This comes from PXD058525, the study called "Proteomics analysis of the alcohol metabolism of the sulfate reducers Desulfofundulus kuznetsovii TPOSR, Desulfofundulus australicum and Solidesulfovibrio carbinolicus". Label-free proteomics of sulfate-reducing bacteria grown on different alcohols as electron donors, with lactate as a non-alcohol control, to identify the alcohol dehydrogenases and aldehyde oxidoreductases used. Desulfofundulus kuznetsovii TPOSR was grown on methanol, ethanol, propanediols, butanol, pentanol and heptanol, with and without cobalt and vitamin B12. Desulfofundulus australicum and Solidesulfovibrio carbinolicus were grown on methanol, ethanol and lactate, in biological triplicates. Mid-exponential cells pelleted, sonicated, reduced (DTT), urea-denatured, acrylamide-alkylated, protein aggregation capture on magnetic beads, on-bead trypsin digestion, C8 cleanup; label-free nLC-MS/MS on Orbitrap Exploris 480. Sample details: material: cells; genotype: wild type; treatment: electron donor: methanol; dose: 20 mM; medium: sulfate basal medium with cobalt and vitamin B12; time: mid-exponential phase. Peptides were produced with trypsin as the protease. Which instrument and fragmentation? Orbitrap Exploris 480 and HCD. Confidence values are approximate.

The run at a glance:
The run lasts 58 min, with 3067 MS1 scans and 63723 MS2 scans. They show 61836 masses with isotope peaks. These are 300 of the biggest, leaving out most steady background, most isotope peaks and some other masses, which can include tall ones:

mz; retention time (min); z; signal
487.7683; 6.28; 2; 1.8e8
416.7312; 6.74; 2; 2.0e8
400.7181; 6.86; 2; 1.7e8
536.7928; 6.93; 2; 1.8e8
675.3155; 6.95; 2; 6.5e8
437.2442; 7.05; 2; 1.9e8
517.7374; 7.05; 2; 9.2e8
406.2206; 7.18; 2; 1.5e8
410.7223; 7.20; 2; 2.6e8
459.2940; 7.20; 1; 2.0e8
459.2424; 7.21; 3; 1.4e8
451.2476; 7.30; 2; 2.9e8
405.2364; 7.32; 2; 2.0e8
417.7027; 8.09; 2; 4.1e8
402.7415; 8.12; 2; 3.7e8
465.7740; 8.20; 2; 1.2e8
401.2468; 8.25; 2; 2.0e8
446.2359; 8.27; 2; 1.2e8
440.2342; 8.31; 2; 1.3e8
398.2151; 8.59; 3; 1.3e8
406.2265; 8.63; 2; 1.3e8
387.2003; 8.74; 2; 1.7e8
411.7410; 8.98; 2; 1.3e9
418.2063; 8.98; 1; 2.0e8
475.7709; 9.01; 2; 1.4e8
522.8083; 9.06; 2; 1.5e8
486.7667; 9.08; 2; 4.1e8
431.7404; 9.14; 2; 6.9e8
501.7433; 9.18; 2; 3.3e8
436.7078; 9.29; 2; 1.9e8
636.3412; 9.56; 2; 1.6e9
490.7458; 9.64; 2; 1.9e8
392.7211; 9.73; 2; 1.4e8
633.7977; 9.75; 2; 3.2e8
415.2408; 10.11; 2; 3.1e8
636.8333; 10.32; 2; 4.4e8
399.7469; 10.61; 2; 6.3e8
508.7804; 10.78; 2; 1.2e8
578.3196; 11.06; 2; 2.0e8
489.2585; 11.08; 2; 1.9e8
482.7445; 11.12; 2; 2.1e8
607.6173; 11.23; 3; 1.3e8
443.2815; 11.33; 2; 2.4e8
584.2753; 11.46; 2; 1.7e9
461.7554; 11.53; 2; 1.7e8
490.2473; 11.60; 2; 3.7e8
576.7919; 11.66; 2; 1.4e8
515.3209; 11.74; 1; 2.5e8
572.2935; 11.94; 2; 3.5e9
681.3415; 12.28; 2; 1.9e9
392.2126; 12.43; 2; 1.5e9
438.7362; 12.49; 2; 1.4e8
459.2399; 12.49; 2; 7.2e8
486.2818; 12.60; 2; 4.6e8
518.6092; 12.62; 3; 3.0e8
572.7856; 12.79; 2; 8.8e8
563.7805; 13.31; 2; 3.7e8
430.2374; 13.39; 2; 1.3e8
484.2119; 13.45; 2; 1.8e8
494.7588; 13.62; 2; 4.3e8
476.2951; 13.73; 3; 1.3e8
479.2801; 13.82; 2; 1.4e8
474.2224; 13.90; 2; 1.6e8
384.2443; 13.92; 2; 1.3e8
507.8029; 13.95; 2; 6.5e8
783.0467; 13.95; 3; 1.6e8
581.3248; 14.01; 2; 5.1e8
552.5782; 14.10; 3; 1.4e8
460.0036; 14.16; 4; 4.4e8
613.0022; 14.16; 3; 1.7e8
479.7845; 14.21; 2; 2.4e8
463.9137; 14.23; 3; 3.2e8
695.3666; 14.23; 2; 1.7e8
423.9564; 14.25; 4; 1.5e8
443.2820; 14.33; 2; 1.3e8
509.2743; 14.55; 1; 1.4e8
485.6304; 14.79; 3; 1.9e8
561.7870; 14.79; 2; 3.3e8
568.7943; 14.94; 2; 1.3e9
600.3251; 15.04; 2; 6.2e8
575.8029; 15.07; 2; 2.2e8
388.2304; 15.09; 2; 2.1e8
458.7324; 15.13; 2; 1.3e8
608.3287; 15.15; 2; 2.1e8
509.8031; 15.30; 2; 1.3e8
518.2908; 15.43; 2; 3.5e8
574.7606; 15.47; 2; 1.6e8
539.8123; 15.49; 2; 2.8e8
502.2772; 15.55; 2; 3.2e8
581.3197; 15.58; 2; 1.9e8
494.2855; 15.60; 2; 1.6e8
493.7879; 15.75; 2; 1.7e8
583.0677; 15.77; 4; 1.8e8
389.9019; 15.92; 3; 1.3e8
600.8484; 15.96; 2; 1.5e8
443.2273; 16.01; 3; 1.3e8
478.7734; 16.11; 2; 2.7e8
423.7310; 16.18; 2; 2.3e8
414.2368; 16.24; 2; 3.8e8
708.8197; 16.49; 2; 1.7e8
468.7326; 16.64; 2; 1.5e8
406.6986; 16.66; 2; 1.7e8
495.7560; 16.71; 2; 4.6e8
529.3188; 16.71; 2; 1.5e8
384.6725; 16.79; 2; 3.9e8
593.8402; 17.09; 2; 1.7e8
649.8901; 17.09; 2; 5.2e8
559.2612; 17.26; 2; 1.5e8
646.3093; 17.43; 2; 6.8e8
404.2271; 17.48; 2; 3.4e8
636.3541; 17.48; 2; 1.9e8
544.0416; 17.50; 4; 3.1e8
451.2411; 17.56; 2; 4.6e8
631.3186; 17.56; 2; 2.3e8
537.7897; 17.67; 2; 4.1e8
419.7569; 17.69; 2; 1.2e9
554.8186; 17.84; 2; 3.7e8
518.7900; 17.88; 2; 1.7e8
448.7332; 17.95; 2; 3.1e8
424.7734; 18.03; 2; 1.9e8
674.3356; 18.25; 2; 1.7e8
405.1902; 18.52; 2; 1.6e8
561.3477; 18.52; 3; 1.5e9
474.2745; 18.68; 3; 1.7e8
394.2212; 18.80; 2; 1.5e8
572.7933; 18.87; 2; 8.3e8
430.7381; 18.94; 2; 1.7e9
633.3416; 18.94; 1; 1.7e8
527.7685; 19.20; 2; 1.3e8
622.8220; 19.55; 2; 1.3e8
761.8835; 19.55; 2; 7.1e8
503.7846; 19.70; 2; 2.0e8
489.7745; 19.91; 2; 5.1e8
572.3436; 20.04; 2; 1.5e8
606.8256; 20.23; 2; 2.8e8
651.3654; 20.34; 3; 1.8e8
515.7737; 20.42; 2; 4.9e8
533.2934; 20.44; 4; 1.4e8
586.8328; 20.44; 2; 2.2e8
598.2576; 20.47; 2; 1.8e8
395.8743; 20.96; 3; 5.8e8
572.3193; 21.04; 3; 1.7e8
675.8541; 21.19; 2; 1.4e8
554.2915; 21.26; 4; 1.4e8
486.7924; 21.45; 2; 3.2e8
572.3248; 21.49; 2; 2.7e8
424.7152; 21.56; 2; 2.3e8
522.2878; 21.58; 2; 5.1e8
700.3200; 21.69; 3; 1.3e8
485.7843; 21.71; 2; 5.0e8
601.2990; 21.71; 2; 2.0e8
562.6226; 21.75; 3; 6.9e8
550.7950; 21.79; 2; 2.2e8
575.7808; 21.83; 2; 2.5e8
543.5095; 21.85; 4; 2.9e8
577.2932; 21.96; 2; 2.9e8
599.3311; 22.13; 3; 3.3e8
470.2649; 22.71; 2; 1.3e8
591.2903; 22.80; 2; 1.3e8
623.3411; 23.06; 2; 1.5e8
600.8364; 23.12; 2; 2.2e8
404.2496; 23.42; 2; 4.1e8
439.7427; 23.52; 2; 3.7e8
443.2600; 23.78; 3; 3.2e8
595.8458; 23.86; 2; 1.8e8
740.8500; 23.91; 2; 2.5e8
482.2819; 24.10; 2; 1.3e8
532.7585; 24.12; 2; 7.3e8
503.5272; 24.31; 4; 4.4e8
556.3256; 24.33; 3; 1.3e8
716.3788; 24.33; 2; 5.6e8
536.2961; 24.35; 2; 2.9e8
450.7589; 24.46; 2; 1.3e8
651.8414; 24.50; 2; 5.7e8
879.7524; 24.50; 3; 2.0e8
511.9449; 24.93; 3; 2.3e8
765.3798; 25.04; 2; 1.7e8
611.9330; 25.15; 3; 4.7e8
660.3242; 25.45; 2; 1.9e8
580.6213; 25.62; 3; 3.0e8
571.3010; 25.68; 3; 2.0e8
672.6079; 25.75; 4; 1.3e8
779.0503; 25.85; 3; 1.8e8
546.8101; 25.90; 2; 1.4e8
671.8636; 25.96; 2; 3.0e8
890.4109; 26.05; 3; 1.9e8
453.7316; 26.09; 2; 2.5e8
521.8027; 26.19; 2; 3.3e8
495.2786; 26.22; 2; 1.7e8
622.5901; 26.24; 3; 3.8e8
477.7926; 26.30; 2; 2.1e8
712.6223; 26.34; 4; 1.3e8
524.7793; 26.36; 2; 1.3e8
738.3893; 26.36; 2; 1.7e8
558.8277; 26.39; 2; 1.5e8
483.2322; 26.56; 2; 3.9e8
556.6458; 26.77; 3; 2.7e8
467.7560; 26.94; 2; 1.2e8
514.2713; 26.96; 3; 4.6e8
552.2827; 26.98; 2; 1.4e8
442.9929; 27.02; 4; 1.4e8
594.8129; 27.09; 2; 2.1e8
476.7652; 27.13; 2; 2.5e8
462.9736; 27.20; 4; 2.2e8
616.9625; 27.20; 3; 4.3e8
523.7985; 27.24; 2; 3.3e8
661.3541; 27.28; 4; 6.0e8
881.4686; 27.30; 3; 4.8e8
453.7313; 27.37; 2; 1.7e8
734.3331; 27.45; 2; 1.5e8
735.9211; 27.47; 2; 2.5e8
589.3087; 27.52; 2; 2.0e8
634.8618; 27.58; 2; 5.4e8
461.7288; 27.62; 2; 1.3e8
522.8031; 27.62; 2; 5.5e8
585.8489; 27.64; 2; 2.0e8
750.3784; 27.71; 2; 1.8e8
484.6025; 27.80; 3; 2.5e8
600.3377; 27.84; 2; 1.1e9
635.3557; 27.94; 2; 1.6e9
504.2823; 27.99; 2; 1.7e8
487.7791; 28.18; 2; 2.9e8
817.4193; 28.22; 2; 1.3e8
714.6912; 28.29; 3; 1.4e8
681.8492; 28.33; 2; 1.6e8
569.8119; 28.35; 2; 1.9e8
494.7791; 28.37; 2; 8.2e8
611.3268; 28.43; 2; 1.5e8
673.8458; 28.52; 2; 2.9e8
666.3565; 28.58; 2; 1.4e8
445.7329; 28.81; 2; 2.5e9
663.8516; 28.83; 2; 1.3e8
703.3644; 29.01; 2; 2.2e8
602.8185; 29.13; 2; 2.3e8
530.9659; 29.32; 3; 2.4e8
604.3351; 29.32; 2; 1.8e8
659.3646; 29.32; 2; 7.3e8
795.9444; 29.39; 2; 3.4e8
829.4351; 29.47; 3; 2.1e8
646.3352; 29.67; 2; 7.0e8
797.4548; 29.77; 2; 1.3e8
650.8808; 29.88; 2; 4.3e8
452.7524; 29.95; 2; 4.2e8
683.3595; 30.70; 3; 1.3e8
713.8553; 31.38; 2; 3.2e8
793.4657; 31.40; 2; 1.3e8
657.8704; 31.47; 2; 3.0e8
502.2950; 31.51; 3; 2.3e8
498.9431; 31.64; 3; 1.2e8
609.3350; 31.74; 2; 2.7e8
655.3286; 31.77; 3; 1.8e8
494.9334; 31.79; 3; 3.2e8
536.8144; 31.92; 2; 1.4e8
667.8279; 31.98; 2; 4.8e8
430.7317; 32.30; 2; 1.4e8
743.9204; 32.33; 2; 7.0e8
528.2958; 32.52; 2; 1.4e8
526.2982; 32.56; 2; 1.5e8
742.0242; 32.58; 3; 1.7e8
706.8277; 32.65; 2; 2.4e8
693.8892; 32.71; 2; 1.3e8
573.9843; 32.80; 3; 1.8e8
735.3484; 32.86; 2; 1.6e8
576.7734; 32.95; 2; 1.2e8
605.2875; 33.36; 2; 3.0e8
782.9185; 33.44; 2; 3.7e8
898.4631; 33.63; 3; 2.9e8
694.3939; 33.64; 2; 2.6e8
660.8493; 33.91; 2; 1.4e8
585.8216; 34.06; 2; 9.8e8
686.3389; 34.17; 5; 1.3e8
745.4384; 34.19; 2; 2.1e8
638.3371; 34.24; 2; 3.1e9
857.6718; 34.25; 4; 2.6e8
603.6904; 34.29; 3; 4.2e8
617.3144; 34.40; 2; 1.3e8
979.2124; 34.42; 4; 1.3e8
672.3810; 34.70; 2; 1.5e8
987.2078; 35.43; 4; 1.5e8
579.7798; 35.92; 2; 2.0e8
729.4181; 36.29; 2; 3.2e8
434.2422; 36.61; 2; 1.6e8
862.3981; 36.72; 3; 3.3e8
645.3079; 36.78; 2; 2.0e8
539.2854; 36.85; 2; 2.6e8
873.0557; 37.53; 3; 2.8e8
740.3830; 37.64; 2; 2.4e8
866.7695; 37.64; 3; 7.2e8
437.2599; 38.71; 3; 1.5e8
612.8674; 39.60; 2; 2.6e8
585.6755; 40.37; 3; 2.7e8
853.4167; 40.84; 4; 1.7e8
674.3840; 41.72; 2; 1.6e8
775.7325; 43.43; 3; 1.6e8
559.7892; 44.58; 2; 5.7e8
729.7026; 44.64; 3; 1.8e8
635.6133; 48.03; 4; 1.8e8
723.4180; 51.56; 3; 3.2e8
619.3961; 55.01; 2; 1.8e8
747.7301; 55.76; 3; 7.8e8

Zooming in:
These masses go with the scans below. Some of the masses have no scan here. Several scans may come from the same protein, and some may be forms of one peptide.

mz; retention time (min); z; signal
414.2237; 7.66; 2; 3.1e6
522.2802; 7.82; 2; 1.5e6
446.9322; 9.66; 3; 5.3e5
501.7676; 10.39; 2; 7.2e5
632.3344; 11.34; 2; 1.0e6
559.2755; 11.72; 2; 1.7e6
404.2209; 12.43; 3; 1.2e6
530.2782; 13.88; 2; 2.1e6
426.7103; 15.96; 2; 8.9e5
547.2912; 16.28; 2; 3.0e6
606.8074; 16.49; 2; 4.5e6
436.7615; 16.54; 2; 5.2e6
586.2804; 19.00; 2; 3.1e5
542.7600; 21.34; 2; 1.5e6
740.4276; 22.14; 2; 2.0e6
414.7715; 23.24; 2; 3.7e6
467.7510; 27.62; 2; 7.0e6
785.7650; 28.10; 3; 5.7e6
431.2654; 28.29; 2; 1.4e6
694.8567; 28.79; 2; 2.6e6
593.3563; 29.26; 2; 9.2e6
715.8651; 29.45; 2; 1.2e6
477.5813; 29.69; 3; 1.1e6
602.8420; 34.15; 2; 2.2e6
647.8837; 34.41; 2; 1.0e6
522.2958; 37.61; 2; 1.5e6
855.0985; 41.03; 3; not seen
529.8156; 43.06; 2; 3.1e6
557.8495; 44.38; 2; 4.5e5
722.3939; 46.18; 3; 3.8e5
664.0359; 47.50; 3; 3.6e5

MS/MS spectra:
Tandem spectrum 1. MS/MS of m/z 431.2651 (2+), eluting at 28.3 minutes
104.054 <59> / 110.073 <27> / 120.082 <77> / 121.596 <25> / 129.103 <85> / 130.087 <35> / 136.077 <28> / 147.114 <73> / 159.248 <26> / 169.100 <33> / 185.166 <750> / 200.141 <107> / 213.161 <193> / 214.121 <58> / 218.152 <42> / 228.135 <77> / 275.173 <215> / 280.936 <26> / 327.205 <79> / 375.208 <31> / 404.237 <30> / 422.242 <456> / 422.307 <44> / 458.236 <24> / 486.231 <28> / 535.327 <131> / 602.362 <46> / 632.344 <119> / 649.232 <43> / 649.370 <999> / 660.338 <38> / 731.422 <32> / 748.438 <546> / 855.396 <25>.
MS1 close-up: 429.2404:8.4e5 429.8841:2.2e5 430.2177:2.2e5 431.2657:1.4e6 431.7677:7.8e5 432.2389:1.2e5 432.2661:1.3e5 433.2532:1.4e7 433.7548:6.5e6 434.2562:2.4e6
Fragment assignments:
F immonium 120.082
y1-H2O 129.103
y1-NH3 130.087
y1 147.114
a2 185.166
y2-H2O 200.141
b2 213.161
internal VN 214.121
y2 218.152
internal NI 228.135
y3 275.173
b3 327.205
internal NIF 375.208
y4 422.242
y5 535.327
y6-NH3 632.344
y6 649.370
y7 748.438
Call: IVNIFGAK (99%)

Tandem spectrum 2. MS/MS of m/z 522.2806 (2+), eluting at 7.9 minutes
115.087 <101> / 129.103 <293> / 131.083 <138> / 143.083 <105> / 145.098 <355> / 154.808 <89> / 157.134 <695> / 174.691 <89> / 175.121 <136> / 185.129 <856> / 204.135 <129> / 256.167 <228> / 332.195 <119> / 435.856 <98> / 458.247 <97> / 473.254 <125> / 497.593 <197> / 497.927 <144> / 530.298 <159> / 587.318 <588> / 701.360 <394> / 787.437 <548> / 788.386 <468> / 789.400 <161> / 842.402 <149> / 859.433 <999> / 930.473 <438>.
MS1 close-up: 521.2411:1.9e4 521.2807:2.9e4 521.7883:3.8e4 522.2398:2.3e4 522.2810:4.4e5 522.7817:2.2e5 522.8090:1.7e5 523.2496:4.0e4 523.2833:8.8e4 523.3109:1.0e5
Fragment assignments:
internal AA-CO 115.087
y1-H2O 129.103
internal AA 143.083
a2 157.134
b2 185.129
y2 204.135
b3 256.167
y3 332.195
y5 530.298
y6 587.318
y7 701.360
y8 788.386
y9-NH3 842.402
y9 859.433
y10 930.473
Call: LAASNGPTQGK (99%)

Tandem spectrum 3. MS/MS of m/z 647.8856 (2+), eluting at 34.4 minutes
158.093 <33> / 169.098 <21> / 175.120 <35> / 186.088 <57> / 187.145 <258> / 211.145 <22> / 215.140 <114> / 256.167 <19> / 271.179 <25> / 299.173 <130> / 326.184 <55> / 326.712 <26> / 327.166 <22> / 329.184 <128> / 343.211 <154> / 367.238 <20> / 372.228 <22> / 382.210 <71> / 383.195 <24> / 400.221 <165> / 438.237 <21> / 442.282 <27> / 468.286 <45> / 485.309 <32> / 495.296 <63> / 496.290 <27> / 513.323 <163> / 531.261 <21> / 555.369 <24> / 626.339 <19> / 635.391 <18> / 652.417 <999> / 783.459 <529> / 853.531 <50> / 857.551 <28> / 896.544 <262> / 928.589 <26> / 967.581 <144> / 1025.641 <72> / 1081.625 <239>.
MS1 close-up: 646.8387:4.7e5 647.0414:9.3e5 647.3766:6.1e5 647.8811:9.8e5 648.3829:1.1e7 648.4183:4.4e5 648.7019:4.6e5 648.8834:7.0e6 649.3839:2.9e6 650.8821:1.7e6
Fragment assignments:
y1-NH3 158.093
y1 175.120
b3 256.167
y9 853.531
Call: AALADPAALAALAR (60%)
Probable co-eluting peptide: TLNALMPLVPAR/2 at m/z 648.38, with b2 215.140, b3 329.184, y3 343.211, b4 400.221, y6 652.417, y7 783.459, y8 896.544, y9 967.581, y10 1081.625

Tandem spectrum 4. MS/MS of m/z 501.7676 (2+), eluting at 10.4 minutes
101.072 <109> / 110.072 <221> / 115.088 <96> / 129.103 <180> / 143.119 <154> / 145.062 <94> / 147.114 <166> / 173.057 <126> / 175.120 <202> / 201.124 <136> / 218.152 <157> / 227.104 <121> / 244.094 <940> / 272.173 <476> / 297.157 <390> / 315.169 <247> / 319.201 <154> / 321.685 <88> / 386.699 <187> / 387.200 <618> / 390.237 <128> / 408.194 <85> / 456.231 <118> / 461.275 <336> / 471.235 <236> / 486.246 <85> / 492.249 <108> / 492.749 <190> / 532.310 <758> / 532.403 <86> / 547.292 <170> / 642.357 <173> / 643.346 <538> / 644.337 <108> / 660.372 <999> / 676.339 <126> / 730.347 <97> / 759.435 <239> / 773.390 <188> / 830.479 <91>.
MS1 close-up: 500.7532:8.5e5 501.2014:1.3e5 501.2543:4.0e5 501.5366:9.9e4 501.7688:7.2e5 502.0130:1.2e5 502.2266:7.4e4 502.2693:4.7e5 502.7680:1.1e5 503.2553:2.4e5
Fragment assignments:
Q immonium 101.072
y1-H2O 129.103
a2 145.062
y1 147.114
b2 173.057
y2-NH3 201.124
y2 218.152
b3 244.094
internal AAAT 315.169
y3 319.201
y7-H2O^2 321.685
y4 390.237
y5 461.275
y6 532.310
y7-H2O 642.357
y7-NH3 643.346
y7 660.372
y8 759.435
y9 830.479
Call: GDAVQAAATAK (99%)

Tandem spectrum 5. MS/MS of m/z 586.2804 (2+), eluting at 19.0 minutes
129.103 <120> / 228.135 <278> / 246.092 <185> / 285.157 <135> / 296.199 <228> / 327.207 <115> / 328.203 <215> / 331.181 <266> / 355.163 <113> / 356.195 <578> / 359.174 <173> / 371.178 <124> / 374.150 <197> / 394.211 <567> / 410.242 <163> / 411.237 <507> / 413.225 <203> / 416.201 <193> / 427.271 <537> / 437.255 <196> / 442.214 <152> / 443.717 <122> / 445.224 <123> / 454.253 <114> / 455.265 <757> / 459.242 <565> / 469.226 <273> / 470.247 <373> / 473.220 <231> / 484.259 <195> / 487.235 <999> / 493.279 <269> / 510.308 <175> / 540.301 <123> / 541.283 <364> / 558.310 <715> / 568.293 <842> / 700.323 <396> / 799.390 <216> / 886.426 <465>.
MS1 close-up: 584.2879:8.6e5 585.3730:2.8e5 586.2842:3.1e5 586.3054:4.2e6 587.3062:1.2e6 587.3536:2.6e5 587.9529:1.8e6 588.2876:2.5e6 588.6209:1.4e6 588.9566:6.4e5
Fragment assignments:
b4-H2O 355.163
y8^2 443.717
y4 454.253
y6 700.323
y7 799.390
y8 886.426
Call: DGLSVDMAAHR (90%)

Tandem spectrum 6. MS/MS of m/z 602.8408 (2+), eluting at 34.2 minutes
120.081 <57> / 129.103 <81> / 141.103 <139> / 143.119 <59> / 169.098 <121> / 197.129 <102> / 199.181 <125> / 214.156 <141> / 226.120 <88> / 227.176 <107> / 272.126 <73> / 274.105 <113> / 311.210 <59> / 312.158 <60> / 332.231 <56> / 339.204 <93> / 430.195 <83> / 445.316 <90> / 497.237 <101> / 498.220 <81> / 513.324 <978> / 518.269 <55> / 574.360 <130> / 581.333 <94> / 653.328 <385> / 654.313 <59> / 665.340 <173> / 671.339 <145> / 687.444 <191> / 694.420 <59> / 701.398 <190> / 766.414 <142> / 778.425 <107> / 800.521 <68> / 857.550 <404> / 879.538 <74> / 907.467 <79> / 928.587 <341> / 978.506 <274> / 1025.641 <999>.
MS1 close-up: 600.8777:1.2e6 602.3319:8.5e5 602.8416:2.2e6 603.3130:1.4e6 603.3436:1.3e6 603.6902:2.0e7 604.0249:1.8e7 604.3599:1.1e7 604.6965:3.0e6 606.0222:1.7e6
Fragment assignments:
F immonium 120.081
a2 199.181
b2 227.176
y5 518.269
y6 665.340
y7 778.425
y8 907.467
y9 978.506
Call: LLAELFQSAGR (90%)
Probable co-eluting peptide: QLSADVGIPAGLIELGKK/3 at m/z 603.69, with y3 332.231, y4 445.316, y5 574.360, b7 671.339, y6 687.444, y8 857.550, y9 928.587, y10 1025.641

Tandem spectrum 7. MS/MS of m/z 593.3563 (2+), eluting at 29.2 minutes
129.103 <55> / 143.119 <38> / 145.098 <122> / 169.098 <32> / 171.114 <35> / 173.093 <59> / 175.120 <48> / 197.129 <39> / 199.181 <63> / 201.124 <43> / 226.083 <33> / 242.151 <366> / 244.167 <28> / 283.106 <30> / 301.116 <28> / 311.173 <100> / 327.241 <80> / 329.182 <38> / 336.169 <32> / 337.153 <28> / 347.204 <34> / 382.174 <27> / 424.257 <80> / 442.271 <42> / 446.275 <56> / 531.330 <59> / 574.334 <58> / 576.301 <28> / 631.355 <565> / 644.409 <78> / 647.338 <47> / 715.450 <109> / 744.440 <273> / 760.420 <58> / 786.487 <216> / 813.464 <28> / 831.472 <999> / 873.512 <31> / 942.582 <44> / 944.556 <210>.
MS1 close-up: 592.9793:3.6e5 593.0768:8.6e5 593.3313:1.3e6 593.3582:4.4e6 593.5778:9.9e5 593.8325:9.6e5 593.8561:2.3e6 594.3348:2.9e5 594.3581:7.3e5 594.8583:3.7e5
Fragment assignments:
internal GL-CO 143.119
internal GL 171.114
y1 175.120
internal IS 201.124
b3 242.151
internal QVT-H2O 311.173
internal QVT 329.182
y3 347.204
b5-H2O 424.257
b5 442.271
y4 446.275
y5 574.334
y6 631.355
y7 744.440
y8-H2O 813.464
y8 831.472
y9 944.556
Call: AGLISLGQVTAR (99%)
Probable co-eluting peptide: TATGEIGHLPYDKLIIATGSSPK/4 at m/z 593.08, with b2 173.093, y2 244.167, y6 576.301, y7 647.338, y8 760.420, y9 873.512

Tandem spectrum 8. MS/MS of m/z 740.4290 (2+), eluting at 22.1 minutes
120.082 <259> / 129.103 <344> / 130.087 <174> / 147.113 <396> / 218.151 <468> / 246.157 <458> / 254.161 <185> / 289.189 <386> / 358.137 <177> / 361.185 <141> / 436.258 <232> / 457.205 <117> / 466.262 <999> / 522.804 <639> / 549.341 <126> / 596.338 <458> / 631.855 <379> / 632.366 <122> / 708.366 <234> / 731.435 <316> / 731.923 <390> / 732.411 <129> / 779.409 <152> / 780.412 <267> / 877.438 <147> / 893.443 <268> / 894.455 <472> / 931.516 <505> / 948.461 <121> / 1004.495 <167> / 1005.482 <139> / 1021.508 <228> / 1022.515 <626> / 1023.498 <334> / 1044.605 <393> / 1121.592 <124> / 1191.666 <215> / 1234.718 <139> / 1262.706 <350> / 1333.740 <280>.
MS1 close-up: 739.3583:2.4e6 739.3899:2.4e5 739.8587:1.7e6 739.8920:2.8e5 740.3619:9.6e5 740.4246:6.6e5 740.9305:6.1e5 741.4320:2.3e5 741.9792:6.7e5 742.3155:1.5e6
Fragment assignments:
F immonium 120.082
y1-H2O 129.103
y1-NH3 130.087
y1 147.113
y2 218.151
b2 254.161
y3 289.189
y4 436.258
b8^2 466.262
b9^2 522.804
y5 549.341
b10^2 596.338
b11^2 631.855
b8 931.516
b9 1044.605
b10 1191.666
a11 1234.718
b11 1262.706
b12 1333.740
Call: RPHVLAQEIFAAK (98%)
Probable co-eluting peptide: ADGNVQNASFIDAR/2 at m/z 739.36, with y2 246.157, b4 358.137, y3 361.185, b5 457.205, y6 708.366, y7 779.409, y9 1021.508

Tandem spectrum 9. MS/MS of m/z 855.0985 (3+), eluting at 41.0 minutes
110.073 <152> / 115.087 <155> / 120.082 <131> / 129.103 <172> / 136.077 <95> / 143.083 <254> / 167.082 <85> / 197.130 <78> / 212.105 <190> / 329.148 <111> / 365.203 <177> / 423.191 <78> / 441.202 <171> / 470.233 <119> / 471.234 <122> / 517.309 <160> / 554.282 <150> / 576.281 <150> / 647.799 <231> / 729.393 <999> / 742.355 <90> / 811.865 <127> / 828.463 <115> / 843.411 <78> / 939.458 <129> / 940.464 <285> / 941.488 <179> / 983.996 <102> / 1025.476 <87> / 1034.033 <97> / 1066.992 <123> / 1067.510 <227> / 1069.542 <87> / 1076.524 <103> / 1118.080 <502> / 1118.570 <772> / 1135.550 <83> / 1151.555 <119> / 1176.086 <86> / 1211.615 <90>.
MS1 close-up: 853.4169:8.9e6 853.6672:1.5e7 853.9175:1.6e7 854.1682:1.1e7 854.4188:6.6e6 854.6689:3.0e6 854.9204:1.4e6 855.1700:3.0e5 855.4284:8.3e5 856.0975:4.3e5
Fragment assignments:
a2 115.087
F immonium 120.082
b2 143.083
internal VP 197.130
b4 329.148
y7^2 365.203
y5 517.309
y7 729.393
b15^2 811.865
y8 828.463
y18^2 1034.033
y19^2 1069.542
y20^2 1118.080
Call: AAADPATFTRFDGWDLVPDTVAAR (90%)

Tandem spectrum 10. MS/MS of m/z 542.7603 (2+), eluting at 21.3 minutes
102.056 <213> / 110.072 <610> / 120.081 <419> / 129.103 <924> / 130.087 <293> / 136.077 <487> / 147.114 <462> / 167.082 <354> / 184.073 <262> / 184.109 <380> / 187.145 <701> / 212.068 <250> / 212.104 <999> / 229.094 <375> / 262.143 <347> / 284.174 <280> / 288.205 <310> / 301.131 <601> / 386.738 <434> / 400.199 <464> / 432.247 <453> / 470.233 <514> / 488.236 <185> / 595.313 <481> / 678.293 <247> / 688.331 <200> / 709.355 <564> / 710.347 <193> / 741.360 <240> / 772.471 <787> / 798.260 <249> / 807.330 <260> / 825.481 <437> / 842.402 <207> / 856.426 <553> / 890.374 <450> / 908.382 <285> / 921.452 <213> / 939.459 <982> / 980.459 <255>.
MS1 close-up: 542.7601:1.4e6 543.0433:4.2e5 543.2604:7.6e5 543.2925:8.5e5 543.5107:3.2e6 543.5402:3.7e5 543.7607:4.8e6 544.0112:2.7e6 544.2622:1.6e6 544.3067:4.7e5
Fragment assignments:
F immonium 120.081
y1-H2O 129.103
y1-NH3 130.087
Y immonium 136.077
y1 147.114
b2-NH3 212.068
b2 229.094
y2 262.143
y4 432.247
y5 595.313
y6 709.355
y7 856.426
Call: NNFNYGLDK (99%)
Probable co-eluting peptide: YHVYDETIPNPTDENVHK/4 at m/z 543.51, with y2 284.174, b2 301.131, b3 400.199, b5 678.293, y6 741.360, y7 842.402, b7 908.382, y8 939.459

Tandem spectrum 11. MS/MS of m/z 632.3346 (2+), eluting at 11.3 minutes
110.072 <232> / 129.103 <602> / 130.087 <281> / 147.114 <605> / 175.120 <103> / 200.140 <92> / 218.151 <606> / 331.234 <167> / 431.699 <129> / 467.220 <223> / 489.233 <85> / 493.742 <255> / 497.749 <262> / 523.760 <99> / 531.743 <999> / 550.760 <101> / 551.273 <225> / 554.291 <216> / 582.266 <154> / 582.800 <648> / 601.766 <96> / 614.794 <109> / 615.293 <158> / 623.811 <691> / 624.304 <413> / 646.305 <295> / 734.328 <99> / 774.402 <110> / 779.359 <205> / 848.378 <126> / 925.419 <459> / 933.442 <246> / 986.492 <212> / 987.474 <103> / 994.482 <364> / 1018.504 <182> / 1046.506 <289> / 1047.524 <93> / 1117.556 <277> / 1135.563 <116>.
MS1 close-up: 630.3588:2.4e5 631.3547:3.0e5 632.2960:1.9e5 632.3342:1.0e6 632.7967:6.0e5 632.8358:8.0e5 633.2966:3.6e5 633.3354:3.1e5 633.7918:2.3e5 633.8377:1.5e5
Fragment assignments: none
Call: no reliable match

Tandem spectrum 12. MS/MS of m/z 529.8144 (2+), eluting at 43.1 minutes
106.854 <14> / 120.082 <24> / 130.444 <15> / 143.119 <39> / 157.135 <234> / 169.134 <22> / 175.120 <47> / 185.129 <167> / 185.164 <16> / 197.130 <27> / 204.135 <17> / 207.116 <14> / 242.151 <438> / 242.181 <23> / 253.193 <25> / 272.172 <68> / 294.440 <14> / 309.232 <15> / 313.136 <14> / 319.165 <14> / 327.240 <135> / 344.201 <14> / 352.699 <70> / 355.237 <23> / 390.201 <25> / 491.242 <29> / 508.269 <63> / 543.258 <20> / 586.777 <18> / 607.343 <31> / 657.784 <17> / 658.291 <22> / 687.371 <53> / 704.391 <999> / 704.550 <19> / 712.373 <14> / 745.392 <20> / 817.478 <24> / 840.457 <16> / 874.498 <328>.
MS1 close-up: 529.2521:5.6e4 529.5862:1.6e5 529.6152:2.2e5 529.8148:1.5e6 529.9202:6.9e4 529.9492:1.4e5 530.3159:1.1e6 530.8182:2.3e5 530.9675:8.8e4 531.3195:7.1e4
Fragment assignments:
F immonium 120.082
a2 157.135
internal PV-CO 169.134
y1 175.120
b2 185.129
internal PV 197.130
b3 242.151
a4 327.240
internal PVF 344.201
y5^2 352.699
b4 355.237
y3-NH3 491.242
y3 508.269
y4 607.343
y5-NH3 687.371
y5 704.391
y6 817.478
y7 874.498
Call: ALGLPVFWR (99%)

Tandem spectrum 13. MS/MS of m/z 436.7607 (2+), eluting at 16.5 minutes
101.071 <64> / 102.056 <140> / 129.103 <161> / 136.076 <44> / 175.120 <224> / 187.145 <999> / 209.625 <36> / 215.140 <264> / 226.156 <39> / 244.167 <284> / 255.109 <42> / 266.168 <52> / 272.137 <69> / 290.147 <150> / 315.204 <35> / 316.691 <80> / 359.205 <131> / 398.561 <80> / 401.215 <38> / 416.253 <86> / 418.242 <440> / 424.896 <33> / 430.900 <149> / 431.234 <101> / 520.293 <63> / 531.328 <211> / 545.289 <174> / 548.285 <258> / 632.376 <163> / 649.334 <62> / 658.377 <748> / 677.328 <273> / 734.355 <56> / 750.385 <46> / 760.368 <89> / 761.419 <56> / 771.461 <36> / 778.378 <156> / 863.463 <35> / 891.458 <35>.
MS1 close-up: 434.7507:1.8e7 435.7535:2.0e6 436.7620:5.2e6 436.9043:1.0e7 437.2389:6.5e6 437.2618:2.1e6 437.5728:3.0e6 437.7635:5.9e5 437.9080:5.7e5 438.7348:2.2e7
Fragment assignments:
E immonium 102.056
y1-H2O 129.103
a2 187.145
b2 215.140
y2-H2O 226.156
y2 244.167
y3 315.204
y4 416.253
y6 658.377
y7 771.461
Call: TLLETAPK (99%)
Probable co-eluting peptide: DRYLETLKDR/3 at m/z 436.90, with y1 175.120, b2 272.137, y2 290.147, y3 418.242, y4 531.328, b4 548.285, y5 632.376, b5 677.328, y6 761.419, b6 778.378, b7 891.458

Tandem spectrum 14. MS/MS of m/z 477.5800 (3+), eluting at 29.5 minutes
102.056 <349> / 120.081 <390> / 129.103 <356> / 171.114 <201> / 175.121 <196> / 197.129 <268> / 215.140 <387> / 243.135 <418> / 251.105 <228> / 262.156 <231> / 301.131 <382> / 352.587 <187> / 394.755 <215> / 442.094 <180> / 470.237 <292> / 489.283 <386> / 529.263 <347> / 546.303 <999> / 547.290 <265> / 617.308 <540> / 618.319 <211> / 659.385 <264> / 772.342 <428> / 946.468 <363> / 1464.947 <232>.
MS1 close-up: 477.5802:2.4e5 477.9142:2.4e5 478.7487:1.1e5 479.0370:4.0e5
Fragment assignments:
E immonium 102.056
y1 175.121
y2 262.156
b2 301.131
y4 489.283
y5 546.303
y6 659.385
b6 772.342
Call: YHWGEVLGNISR (99%)

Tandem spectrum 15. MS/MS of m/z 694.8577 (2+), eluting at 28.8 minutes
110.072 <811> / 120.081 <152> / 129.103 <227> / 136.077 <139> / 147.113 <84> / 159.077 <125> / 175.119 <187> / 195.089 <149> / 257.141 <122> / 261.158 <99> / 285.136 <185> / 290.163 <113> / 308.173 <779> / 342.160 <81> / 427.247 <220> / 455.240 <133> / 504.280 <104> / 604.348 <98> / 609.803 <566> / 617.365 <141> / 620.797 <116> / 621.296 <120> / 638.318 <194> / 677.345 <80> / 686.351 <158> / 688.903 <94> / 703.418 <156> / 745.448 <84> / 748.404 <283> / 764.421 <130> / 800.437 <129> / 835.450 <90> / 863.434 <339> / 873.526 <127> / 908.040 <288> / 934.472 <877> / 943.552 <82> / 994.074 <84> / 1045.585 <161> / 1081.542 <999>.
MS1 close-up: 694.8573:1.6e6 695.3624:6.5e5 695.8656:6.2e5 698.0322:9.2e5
Fragment assignments:
H immonium 110.072
F immonium 120.081
y1 175.119
internal GH 195.089
internal HF-CO 257.141
internal HF 285.136
b3-H2O 290.163
b3 308.173
internal GHF 342.160
a4 427.247
b4 455.240
y4 504.280
y10^2 609.803
y5 617.365
y11^2 638.318
y6 748.404
y7 863.434
y8 934.472
y9 1081.542
Call: LGHFADMIETVR (99%)

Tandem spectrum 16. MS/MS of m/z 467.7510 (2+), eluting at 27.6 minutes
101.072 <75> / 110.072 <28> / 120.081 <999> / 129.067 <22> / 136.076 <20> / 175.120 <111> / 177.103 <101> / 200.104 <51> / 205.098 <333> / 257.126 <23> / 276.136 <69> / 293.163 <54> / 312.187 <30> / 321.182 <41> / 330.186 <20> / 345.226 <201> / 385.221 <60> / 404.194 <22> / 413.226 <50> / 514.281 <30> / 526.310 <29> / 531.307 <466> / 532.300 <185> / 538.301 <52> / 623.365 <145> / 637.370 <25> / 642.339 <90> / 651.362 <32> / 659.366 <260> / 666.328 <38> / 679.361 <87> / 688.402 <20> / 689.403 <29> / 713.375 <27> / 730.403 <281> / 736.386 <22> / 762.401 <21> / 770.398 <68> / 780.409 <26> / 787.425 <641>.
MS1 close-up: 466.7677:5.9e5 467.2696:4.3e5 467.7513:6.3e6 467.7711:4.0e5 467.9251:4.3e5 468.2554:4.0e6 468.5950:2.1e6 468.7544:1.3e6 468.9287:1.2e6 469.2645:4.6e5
Fragment assignments:
Q immonium 101.072
F immonium 120.081
internal GA 129.067
y1 175.120
a2 177.103
internal AQ 200.104
b2 205.098
internal GAQ 257.126
b3 276.136
y5^2 330.186
y3 345.226
b4 404.194
y4-NH3 514.281
y4 531.307
y5-NH3 642.339
y5 659.366
y6-NH3 713.375
y6 730.403
y7-NH3 770.398
y7 787.425
Call: FGAQWGIR (99%)
Probable co-eluting peptide: RLDFFTPLHTR/3 at m/z 468.26, with b3 385.221, y3 413.226, y4 526.310, y5 623.365, b5 679.361, b6 780.409

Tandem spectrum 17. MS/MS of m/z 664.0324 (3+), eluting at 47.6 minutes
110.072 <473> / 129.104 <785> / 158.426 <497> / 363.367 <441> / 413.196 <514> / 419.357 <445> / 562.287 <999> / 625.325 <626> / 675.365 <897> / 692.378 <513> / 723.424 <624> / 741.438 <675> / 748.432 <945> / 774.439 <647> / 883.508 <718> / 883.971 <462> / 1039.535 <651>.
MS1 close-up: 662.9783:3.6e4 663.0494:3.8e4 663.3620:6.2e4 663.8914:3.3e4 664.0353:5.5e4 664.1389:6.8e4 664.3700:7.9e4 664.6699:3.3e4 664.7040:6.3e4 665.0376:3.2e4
Fragment assignments: none
Call: none found

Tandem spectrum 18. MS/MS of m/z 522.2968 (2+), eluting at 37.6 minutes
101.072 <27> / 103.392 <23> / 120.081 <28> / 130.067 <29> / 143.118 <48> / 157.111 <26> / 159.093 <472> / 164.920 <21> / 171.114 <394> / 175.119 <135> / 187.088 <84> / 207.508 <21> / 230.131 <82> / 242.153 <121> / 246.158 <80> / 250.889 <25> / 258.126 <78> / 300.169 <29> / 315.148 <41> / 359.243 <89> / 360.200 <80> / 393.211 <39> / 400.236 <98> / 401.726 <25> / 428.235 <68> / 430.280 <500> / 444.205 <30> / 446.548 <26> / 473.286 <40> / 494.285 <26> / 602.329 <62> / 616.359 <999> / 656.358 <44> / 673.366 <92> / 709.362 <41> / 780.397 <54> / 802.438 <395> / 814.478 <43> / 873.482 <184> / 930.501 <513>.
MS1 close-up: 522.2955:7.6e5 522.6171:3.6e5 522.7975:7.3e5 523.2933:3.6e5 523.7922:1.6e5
Fragment assignments:
a2 143.118
y1-H2O 157.111
W immonium 159.093
b2 171.114
y1 175.119
internal AW-CO 230.131
b3 242.153
y2 246.158
internal AW 258.126
y5-NH3^2 300.169
internal GAW 315.148
y3 359.243
y6-NH3^2 393.211
a4 400.236
y6^2 401.726
b4 428.235
y4 430.280
internal AWW 444.205
y5 616.359
y6 802.438
y7 873.482
y8 930.501
Call: LGAWWAIAR (99%)

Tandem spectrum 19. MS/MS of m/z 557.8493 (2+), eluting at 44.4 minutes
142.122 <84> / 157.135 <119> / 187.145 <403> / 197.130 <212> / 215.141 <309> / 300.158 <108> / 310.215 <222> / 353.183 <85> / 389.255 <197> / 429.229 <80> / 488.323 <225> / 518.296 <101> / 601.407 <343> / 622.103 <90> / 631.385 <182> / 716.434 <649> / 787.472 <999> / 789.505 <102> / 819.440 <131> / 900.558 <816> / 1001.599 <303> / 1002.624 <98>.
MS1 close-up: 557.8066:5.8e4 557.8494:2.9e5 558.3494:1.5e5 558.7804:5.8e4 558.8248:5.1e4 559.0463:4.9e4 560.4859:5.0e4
Fragment assignments:
a2 187.145
b2-H2O 197.130
b2 215.141
internal LAD 300.158
b3-H2O 310.215
y3 389.255
y4 488.323
y5 601.407
y6 716.434
y7 787.472
y8 900.558
y9 1001.599
Call: LTLADLVTLR (99%)

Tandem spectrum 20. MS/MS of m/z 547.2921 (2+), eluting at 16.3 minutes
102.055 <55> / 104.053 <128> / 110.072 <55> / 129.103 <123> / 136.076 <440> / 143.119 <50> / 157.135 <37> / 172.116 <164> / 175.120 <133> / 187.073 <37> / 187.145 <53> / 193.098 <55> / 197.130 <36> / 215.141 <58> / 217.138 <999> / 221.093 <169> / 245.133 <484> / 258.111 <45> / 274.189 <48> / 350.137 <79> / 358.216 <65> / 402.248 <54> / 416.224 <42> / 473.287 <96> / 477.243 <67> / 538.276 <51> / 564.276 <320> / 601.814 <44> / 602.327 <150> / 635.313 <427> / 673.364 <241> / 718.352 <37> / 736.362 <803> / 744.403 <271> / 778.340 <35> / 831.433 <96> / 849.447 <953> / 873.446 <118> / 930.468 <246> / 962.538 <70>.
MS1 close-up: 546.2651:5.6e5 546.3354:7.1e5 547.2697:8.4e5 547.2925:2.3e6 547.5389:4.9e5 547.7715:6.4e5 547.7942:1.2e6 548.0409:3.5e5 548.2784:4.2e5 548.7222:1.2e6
Fragment assignments:
M immonium 104.053
y1 175.120
internal LT-CO 187.145
internal LT-H2O 197.130
internal LT 215.141
a2 217.138
b2 245.133
b3 358.216
y8-H2O^2 416.224
y4 477.243
y5 564.276
y6 635.313
y7-H2O 718.352
y7 736.362
y8-H2O 831.433
y8 849.447
y9 962.538
Call: MILTASSSQR (99%)

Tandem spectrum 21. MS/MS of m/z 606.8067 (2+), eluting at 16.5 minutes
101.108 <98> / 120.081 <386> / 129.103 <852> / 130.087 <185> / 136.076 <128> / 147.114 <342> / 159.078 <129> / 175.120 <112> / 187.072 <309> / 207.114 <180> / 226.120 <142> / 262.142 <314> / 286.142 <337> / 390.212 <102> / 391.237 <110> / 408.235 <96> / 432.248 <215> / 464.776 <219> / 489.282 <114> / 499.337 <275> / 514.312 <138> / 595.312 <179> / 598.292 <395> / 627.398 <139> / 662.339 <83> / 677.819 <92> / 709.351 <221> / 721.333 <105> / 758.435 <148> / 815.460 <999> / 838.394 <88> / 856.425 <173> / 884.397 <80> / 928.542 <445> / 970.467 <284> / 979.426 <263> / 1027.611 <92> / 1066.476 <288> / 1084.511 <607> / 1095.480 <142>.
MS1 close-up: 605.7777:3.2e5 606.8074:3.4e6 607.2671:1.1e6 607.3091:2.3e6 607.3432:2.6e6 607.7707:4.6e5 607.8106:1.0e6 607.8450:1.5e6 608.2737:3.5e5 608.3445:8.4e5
Relative to scan 10, the neutral mass is about 128.09 Da heavier. Shared peaks include scan 10's y1, y2, y4, y5, y6 and y7.
Fragment assignments:
a1 101.108
F immonium 120.081
y1-H2O 129.103
y1-NH3 130.087
Y immonium 136.076
y1 147.114
b2-NH3 226.120
y2 262.142
internal GLD 286.142
y4 432.248
y5 595.312
p-NH3^2 598.292
y6 709.351
b7 838.394
y7 856.425
y8 970.467
y9 1084.511
Call: KNNFNYGLDK (99%)

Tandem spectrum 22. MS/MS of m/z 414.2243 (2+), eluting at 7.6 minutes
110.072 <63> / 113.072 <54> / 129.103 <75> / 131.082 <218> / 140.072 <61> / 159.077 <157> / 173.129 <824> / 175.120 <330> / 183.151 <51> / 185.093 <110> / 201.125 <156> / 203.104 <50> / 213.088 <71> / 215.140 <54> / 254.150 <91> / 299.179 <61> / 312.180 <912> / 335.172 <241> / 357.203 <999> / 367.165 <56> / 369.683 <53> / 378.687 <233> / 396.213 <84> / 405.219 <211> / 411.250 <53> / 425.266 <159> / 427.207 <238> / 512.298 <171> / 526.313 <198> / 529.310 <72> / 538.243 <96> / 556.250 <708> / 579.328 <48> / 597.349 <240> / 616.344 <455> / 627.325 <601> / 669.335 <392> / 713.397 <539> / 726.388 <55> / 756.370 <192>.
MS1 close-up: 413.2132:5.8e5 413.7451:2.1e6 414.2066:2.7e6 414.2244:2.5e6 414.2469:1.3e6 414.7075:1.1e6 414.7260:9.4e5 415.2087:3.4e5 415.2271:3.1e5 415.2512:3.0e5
Fragment assignments:
H immonium 110.072
a2 173.129
y1 175.120
b2 201.125
p-H2O^2 405.219
y3 411.250
y4 512.298
y5 627.325
y6 726.388
Call: TVDTHVR (90%) or ETATLHR (5%)
Probable co-eluting peptide: ASLEDHR/2 at m/z 414.21, with b2 159.077, y2 312.180, y3 427.207, y4 556.250, y5 669.335, y6 756.370

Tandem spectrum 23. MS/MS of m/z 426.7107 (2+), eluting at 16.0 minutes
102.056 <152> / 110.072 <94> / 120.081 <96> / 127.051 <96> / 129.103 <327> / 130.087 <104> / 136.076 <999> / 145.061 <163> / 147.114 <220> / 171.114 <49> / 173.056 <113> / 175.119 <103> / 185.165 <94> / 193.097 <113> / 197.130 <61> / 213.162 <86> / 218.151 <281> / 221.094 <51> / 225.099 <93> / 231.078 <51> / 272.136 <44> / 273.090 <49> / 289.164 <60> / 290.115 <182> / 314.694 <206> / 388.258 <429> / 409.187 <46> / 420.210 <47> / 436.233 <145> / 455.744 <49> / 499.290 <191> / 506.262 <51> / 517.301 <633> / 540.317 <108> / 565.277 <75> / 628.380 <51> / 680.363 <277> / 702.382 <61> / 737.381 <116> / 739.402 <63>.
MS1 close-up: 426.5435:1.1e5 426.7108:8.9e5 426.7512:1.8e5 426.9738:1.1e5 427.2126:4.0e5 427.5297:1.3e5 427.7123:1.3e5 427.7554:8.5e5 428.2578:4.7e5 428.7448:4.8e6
Fragment assignments:
E immonium 102.056
y1-H2O 129.103
y1-NH3 130.087
Y immonium 136.076
a2 145.061
y1 147.114
internal GL 171.114
b2 173.056
internal GY-CO 193.097
y2 218.151
internal GY 221.094
y4 388.258
y5-H2O 499.290
y5 517.301
y6 680.363
y7 737.381
Call: DGYEGLAK (99%)

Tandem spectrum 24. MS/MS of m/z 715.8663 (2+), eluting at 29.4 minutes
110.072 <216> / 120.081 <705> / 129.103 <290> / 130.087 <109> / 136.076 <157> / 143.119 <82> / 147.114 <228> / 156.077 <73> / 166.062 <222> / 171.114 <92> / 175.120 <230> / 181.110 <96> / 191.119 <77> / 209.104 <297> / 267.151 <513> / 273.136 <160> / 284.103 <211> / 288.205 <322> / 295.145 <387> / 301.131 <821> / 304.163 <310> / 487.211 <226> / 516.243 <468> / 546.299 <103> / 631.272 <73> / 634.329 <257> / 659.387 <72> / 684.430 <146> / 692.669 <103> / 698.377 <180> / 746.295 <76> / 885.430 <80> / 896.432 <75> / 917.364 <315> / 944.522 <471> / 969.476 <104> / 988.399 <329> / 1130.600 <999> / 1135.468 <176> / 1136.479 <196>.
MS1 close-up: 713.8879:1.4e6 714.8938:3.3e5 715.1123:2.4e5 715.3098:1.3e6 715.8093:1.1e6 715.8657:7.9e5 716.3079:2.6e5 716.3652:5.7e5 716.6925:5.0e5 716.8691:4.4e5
The same neutral mass as scan 14, in a different charge state and at about the same time. Recurring here: scan 14's b2, y1, y5 and y6.
Fragment assignments:
H immonium 110.072
Y immonium 136.076
y1 175.120
a2 273.136
b2 301.131
b3 487.211
y5 546.299
y11^2 634.329
y6 659.387
b7 885.430
y9 944.522
y10 1130.600
Call: YHWGEVLGNISR (99%)
Probable co-eluting peptide: FFFAGNDDPDER/2 at m/z 715.31, with b2 295.145, y2 304.163, y4 516.243, y5 631.272, y6 746.295, y8 917.364, y9 988.399, y10 1135.468

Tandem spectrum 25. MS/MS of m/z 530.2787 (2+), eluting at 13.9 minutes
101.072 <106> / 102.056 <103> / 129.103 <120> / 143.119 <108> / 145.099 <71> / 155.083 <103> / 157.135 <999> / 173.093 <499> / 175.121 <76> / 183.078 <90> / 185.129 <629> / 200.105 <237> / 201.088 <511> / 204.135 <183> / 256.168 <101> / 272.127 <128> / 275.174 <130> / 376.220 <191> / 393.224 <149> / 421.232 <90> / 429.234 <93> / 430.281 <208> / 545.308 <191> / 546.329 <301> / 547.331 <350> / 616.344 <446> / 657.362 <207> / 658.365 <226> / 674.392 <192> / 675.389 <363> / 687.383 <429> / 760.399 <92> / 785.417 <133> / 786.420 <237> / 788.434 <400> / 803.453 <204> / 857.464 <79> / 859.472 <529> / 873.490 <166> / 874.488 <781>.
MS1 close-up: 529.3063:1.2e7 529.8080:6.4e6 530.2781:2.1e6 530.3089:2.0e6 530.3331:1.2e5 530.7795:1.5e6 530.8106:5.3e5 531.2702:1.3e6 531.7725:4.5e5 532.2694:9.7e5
Fragment assignments:
E immonium 102.056
a2 173.093
y1 175.121
b2-H2O 183.078
b2 201.088
b3 272.127
y9-H2O^2 421.232
y4 430.281
y5 545.308
y6 616.344
y7 687.383
y8 788.434
y9 859.472
Call: AEATAADIAAR (99%)
Probable co-eluting peptide: ALAQQGLTAGK/2 at m/z 529.31, with b2 185.129, y2 204.135, b3 256.168, y3 275.174, y4 376.220, y6 546.329, y7 674.392, y9 873.490

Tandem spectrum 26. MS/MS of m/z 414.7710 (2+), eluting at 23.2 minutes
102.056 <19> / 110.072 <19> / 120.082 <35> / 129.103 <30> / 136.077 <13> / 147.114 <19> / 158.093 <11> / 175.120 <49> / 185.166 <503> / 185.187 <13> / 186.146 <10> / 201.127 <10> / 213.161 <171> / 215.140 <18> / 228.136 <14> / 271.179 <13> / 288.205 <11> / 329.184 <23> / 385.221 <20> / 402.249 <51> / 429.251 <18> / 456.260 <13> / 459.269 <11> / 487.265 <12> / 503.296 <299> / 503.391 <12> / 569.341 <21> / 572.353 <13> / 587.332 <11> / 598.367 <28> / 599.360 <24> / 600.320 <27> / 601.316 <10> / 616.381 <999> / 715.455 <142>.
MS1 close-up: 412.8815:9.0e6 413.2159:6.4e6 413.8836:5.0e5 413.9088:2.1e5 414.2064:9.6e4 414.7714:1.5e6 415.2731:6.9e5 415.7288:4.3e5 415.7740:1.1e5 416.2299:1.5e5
Fragment assignments:
y1-NH3 158.093
y1 175.120
a2 185.166
b2 213.161
internal IT 215.140
internal NL 228.136
y2-NH3 271.179
y2 288.205
internal ITN 329.184
y3-NH3 385.221
y3 402.249
y4 503.296
y5-H2O 598.367
y5-NH3 599.360
y5 616.381
y6 715.455
Call: LVITNLR (99%)

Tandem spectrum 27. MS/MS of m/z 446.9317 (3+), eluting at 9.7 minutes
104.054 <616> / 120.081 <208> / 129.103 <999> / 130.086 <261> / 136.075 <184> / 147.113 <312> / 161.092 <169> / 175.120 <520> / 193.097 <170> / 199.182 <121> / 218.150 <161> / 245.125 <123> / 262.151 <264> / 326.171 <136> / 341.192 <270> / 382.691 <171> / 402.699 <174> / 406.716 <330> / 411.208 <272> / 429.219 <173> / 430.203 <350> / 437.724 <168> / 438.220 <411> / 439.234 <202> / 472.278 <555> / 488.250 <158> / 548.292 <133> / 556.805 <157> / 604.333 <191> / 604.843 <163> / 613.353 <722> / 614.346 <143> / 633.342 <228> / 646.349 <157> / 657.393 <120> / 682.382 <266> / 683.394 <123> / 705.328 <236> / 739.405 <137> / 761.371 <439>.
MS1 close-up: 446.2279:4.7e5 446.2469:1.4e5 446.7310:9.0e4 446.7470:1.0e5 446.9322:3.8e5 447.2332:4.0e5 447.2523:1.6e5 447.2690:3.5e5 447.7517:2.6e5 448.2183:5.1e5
Fragment assignments:
y1-H2O 129.103
y1-NH3 130.086
y1 147.113
a2 199.182
internal PVE 326.171
internal RPS 341.192
y4 472.278
y10-NH3^2 548.292
y10^2 556.805
y11-H2O^2 604.333
y11-NH3^2 604.843
y11^2 613.353
y6 657.393
b6 682.382
b7 739.405
Call: ILRPSDGKPVEK (99%)

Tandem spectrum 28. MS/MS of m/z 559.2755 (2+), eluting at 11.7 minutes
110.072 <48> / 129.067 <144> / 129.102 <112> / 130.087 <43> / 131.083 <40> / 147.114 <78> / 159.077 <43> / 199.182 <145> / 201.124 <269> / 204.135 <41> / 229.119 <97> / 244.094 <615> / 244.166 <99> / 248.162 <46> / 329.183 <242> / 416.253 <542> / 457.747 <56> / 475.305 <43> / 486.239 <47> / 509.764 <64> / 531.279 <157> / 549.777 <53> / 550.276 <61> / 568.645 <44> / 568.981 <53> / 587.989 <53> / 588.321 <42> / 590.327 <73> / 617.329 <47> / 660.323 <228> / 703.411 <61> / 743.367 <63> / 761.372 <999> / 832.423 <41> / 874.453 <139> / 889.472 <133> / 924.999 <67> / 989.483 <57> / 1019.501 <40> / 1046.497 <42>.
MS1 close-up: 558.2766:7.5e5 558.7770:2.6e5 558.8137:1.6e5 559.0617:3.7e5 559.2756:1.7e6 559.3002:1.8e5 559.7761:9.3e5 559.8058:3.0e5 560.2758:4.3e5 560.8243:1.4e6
Fragment assignments:
b2 129.067
y1-H2O 129.102
y1-NH3 130.087
y1 147.114
internal DI-CO 201.124
internal DI 229.119
b3 244.094
y2 248.162
y4 416.253
y9-H2O^2 486.239
y5 531.279
y6 660.323
y7-H2O 743.367
y7 761.372
y8 874.453
y9 989.483
y10 1046.497
Call: AGDITEDPATK (99%)

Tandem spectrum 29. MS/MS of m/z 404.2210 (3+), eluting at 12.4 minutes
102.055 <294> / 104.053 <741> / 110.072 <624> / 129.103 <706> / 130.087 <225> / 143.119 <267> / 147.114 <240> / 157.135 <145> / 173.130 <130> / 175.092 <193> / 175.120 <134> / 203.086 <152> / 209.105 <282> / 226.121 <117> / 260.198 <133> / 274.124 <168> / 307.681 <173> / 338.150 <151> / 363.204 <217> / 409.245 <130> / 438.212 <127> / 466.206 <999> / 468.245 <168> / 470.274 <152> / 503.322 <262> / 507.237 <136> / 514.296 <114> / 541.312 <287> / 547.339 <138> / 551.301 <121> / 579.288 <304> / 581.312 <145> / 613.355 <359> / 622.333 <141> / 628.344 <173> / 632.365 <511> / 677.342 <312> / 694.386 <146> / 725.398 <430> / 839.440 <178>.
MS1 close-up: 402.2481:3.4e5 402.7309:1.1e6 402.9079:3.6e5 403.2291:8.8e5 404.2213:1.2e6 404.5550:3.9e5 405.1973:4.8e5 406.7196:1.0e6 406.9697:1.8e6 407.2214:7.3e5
Fragment assignments:
E immonium 102.055
H immonium 110.072
y1-H2O 129.103
y1-NH3 130.087
y1 147.114
b2 209.105
y2 260.198
y5-H2O^2 307.681
b3 338.150
a5 438.212
b5 466.206
y4 503.322
a6 551.301
b6 579.288
y5 632.365
Call: HAEAGLEDKLK (99%)

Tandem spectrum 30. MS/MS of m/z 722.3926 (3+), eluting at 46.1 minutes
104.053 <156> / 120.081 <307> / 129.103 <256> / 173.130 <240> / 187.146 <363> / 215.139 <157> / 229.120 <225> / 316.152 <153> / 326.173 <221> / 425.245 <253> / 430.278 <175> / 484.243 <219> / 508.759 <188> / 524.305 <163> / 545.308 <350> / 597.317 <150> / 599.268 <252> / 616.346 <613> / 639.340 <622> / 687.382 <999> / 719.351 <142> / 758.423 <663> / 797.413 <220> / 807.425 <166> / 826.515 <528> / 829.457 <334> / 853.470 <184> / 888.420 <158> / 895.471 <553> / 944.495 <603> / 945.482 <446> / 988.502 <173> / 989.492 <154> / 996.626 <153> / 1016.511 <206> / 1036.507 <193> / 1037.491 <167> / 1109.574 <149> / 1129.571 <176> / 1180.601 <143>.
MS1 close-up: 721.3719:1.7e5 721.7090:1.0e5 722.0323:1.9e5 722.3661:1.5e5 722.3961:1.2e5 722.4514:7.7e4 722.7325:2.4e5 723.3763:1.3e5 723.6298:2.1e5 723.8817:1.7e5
Fragment assignments:
a2 187.146
b2 215.139
internal SID 316.152
internal PLD 326.173
internal PLDV 425.245
y4 430.278
internal PASID 484.243
y5 545.308
y6 616.346
internal PLDVVD 639.340
y7 687.382
y8 758.423
y9 829.457
b8 853.470
y10 944.495
Call: TLPLDVVDPASIDAAAADIAAR (90%)

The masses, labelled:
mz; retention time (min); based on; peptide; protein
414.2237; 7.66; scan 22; TVDTHVR; Phosphate regulon transcriptional regulatory protein PhoB (A0A4P6HSV1)
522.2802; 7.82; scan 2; LAASNGPTQGK; Quinone-modifying oxidoreductase subunit QmoA (A0A1M6L541)
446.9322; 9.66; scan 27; ILRPSDGKPVEK; a variant or close relative of Quinone-modifying oxidoreductase subunit QmoA (A0A1M6L541)
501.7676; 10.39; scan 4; GDAVQAAATAK; Glycosyltransferase family 1 protein (A0A4V0YQB6)
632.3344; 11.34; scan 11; not assigned; -
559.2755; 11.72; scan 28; AGDITEDPATK; Quinone-modifying oxidoreductase subunit QmoA (A0A1M6L541)
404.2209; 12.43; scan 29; HAEAGLEDKLK; Cobyrinic acid a,c-diamide synthase (A0A4P6HHN0)
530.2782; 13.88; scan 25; AEATAADIAAR; Short-chain dehydrogenase (A0A4P6HQN3)
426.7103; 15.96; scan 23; DGYEGLAK; Phosphate regulon transcriptional regulatory protein PhoB (A0A4P6HSV1)
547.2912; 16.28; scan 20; MILTASSSQR; DUF304 domain-containing protein (A0A4P6HQD0)
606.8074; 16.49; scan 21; KNNFNYGLDK; Quinone-modifying oxidoreductase subunit QmoA (A0A1M6L541)
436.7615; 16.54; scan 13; TLLETAPK; Cobyrinic acid a,c-diamide synthase (A0A4P6HHN0)
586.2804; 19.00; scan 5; DGLSVDMAAHR; Phosphate regulon transcriptional regulatory protein PhoB (A0A4P6HSV1)
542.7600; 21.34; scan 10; NNFNYGLDK; Quinone-modifying oxidoreductase subunit QmoA (A0A1M6L541)
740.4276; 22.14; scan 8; RPHVLAQEIFAAK; DUF304 domain-containing protein (A0A4P6HQD0)
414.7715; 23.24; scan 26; LVITNLR; DUF304 domain-containing protein (A0A4P6HQD0)
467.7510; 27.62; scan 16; FGAQWGIR; Short-chain dehydrogenase (A0A4P6HQN3)
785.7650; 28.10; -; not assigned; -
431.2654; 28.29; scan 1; IVNIFGAK; Cobyrinic acid a,c-diamide synthase (A0A4P6HHN0)
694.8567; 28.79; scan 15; LGHFADMIETVR; Phosphate regulon transcriptional regulatory protein PhoB (A0A4P6HSV1)
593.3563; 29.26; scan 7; AGLISLGQVTAR; Short-chain dehydrogenase (A0A4P6HQN3)
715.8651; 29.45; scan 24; YHWGEVLGNISR; Cobyrinic acid a,c-diamide synthase (A0A4P6HHN0)
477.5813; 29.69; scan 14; YHWGEVLGNISR; Cobyrinic acid a,c-diamide synthase (A0A4P6HHN0)
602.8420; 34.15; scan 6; LLAELFQSAGR; Phosphate regulon transcriptional regulatory protein PhoB (A0A4P6HSV1)
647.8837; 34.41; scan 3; AALADPAALAALAR (uncertain); Glycosyltransferase family 1 protein (A0A4V0YQB6), if the peptide is right
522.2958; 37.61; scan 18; LGAWWAIAR; HEAT repeat domain-containing protein (A0A4P6HGZ0)
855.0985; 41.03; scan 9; AAADPATFTRFDGWDLVPDTVAAR; HEAT repeat domain-containing protein (A0A4P6HGZ0)
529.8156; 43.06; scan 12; ALGLPVFWR; Cobyrinic acid a,c-diamide synthase (A0A4P6HHN0)
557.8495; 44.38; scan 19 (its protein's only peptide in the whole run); LTLADLVTLR; YkgJ family cysteine cluster protein (A0A4P6HS61) (rests on one peptide)
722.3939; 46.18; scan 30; TLPLDVVDPASIDAAAADIAAR; Short-chain dehydrogenase (A0A4P6HQN3)
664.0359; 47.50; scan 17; not assigned; -

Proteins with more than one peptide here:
- Scans 1, 12, 13, 14, 24 and 29: 5 peptides of Cobyrinic acid a,c-diamide synthase (C3Y92_04990, A0A4P6HHN0, Solidesulfovibrio carbinolicus). These scans cover residues 128-135, 182-193, 289-299, 319-327 and 344-351 of its 388 residues.
- Scans 2, 10, 21, 27 and 28: 5 peptides of Quinone-modifying oxidoreductase subunit QmoA (SAMN02745219_03059, A0A1M6L541, Desulfofundulus thermosubterraneus) or of its close relatives.
- Scans 5, 6, 15, 22 and 23: 5 peptides of Phosphate regulon transcriptional regulatory protein PhoB (C3Y92_19090, A0A4P6HSV1, Solidesulfovibrio carbinolicus). These scans cover residues 35-42, 137-147, 164-174, 196-202 and 208-219 of its 227 residues.
- Scans 7, 16, 25 and 30: 4 peptides of Short-chain dehydrogenase (C3Y92_20360, A0A4P6HQN3, Solidesulfovibrio carbinolicus). These scans cover residues 44-54, 60-81 and 161-180 of its 249 residues.
- Scans 8, 20 and 26: 3 peptides of DUF304 domain-containing protein (C3Y92_09415, A0A4P6HQD0, Solidesulfovibrio carbinolicus). These scans cover residues 138-167 of its 167 residues.
- Scans 9 and 18: 2 peptides of HEAT repeat domain-containing protein (C3Y92_02870, A0A4P6HGZ0, Solidesulfovibrio carbinolicus). These scans cover residues 138-146 and 199-222 of its 234 residues.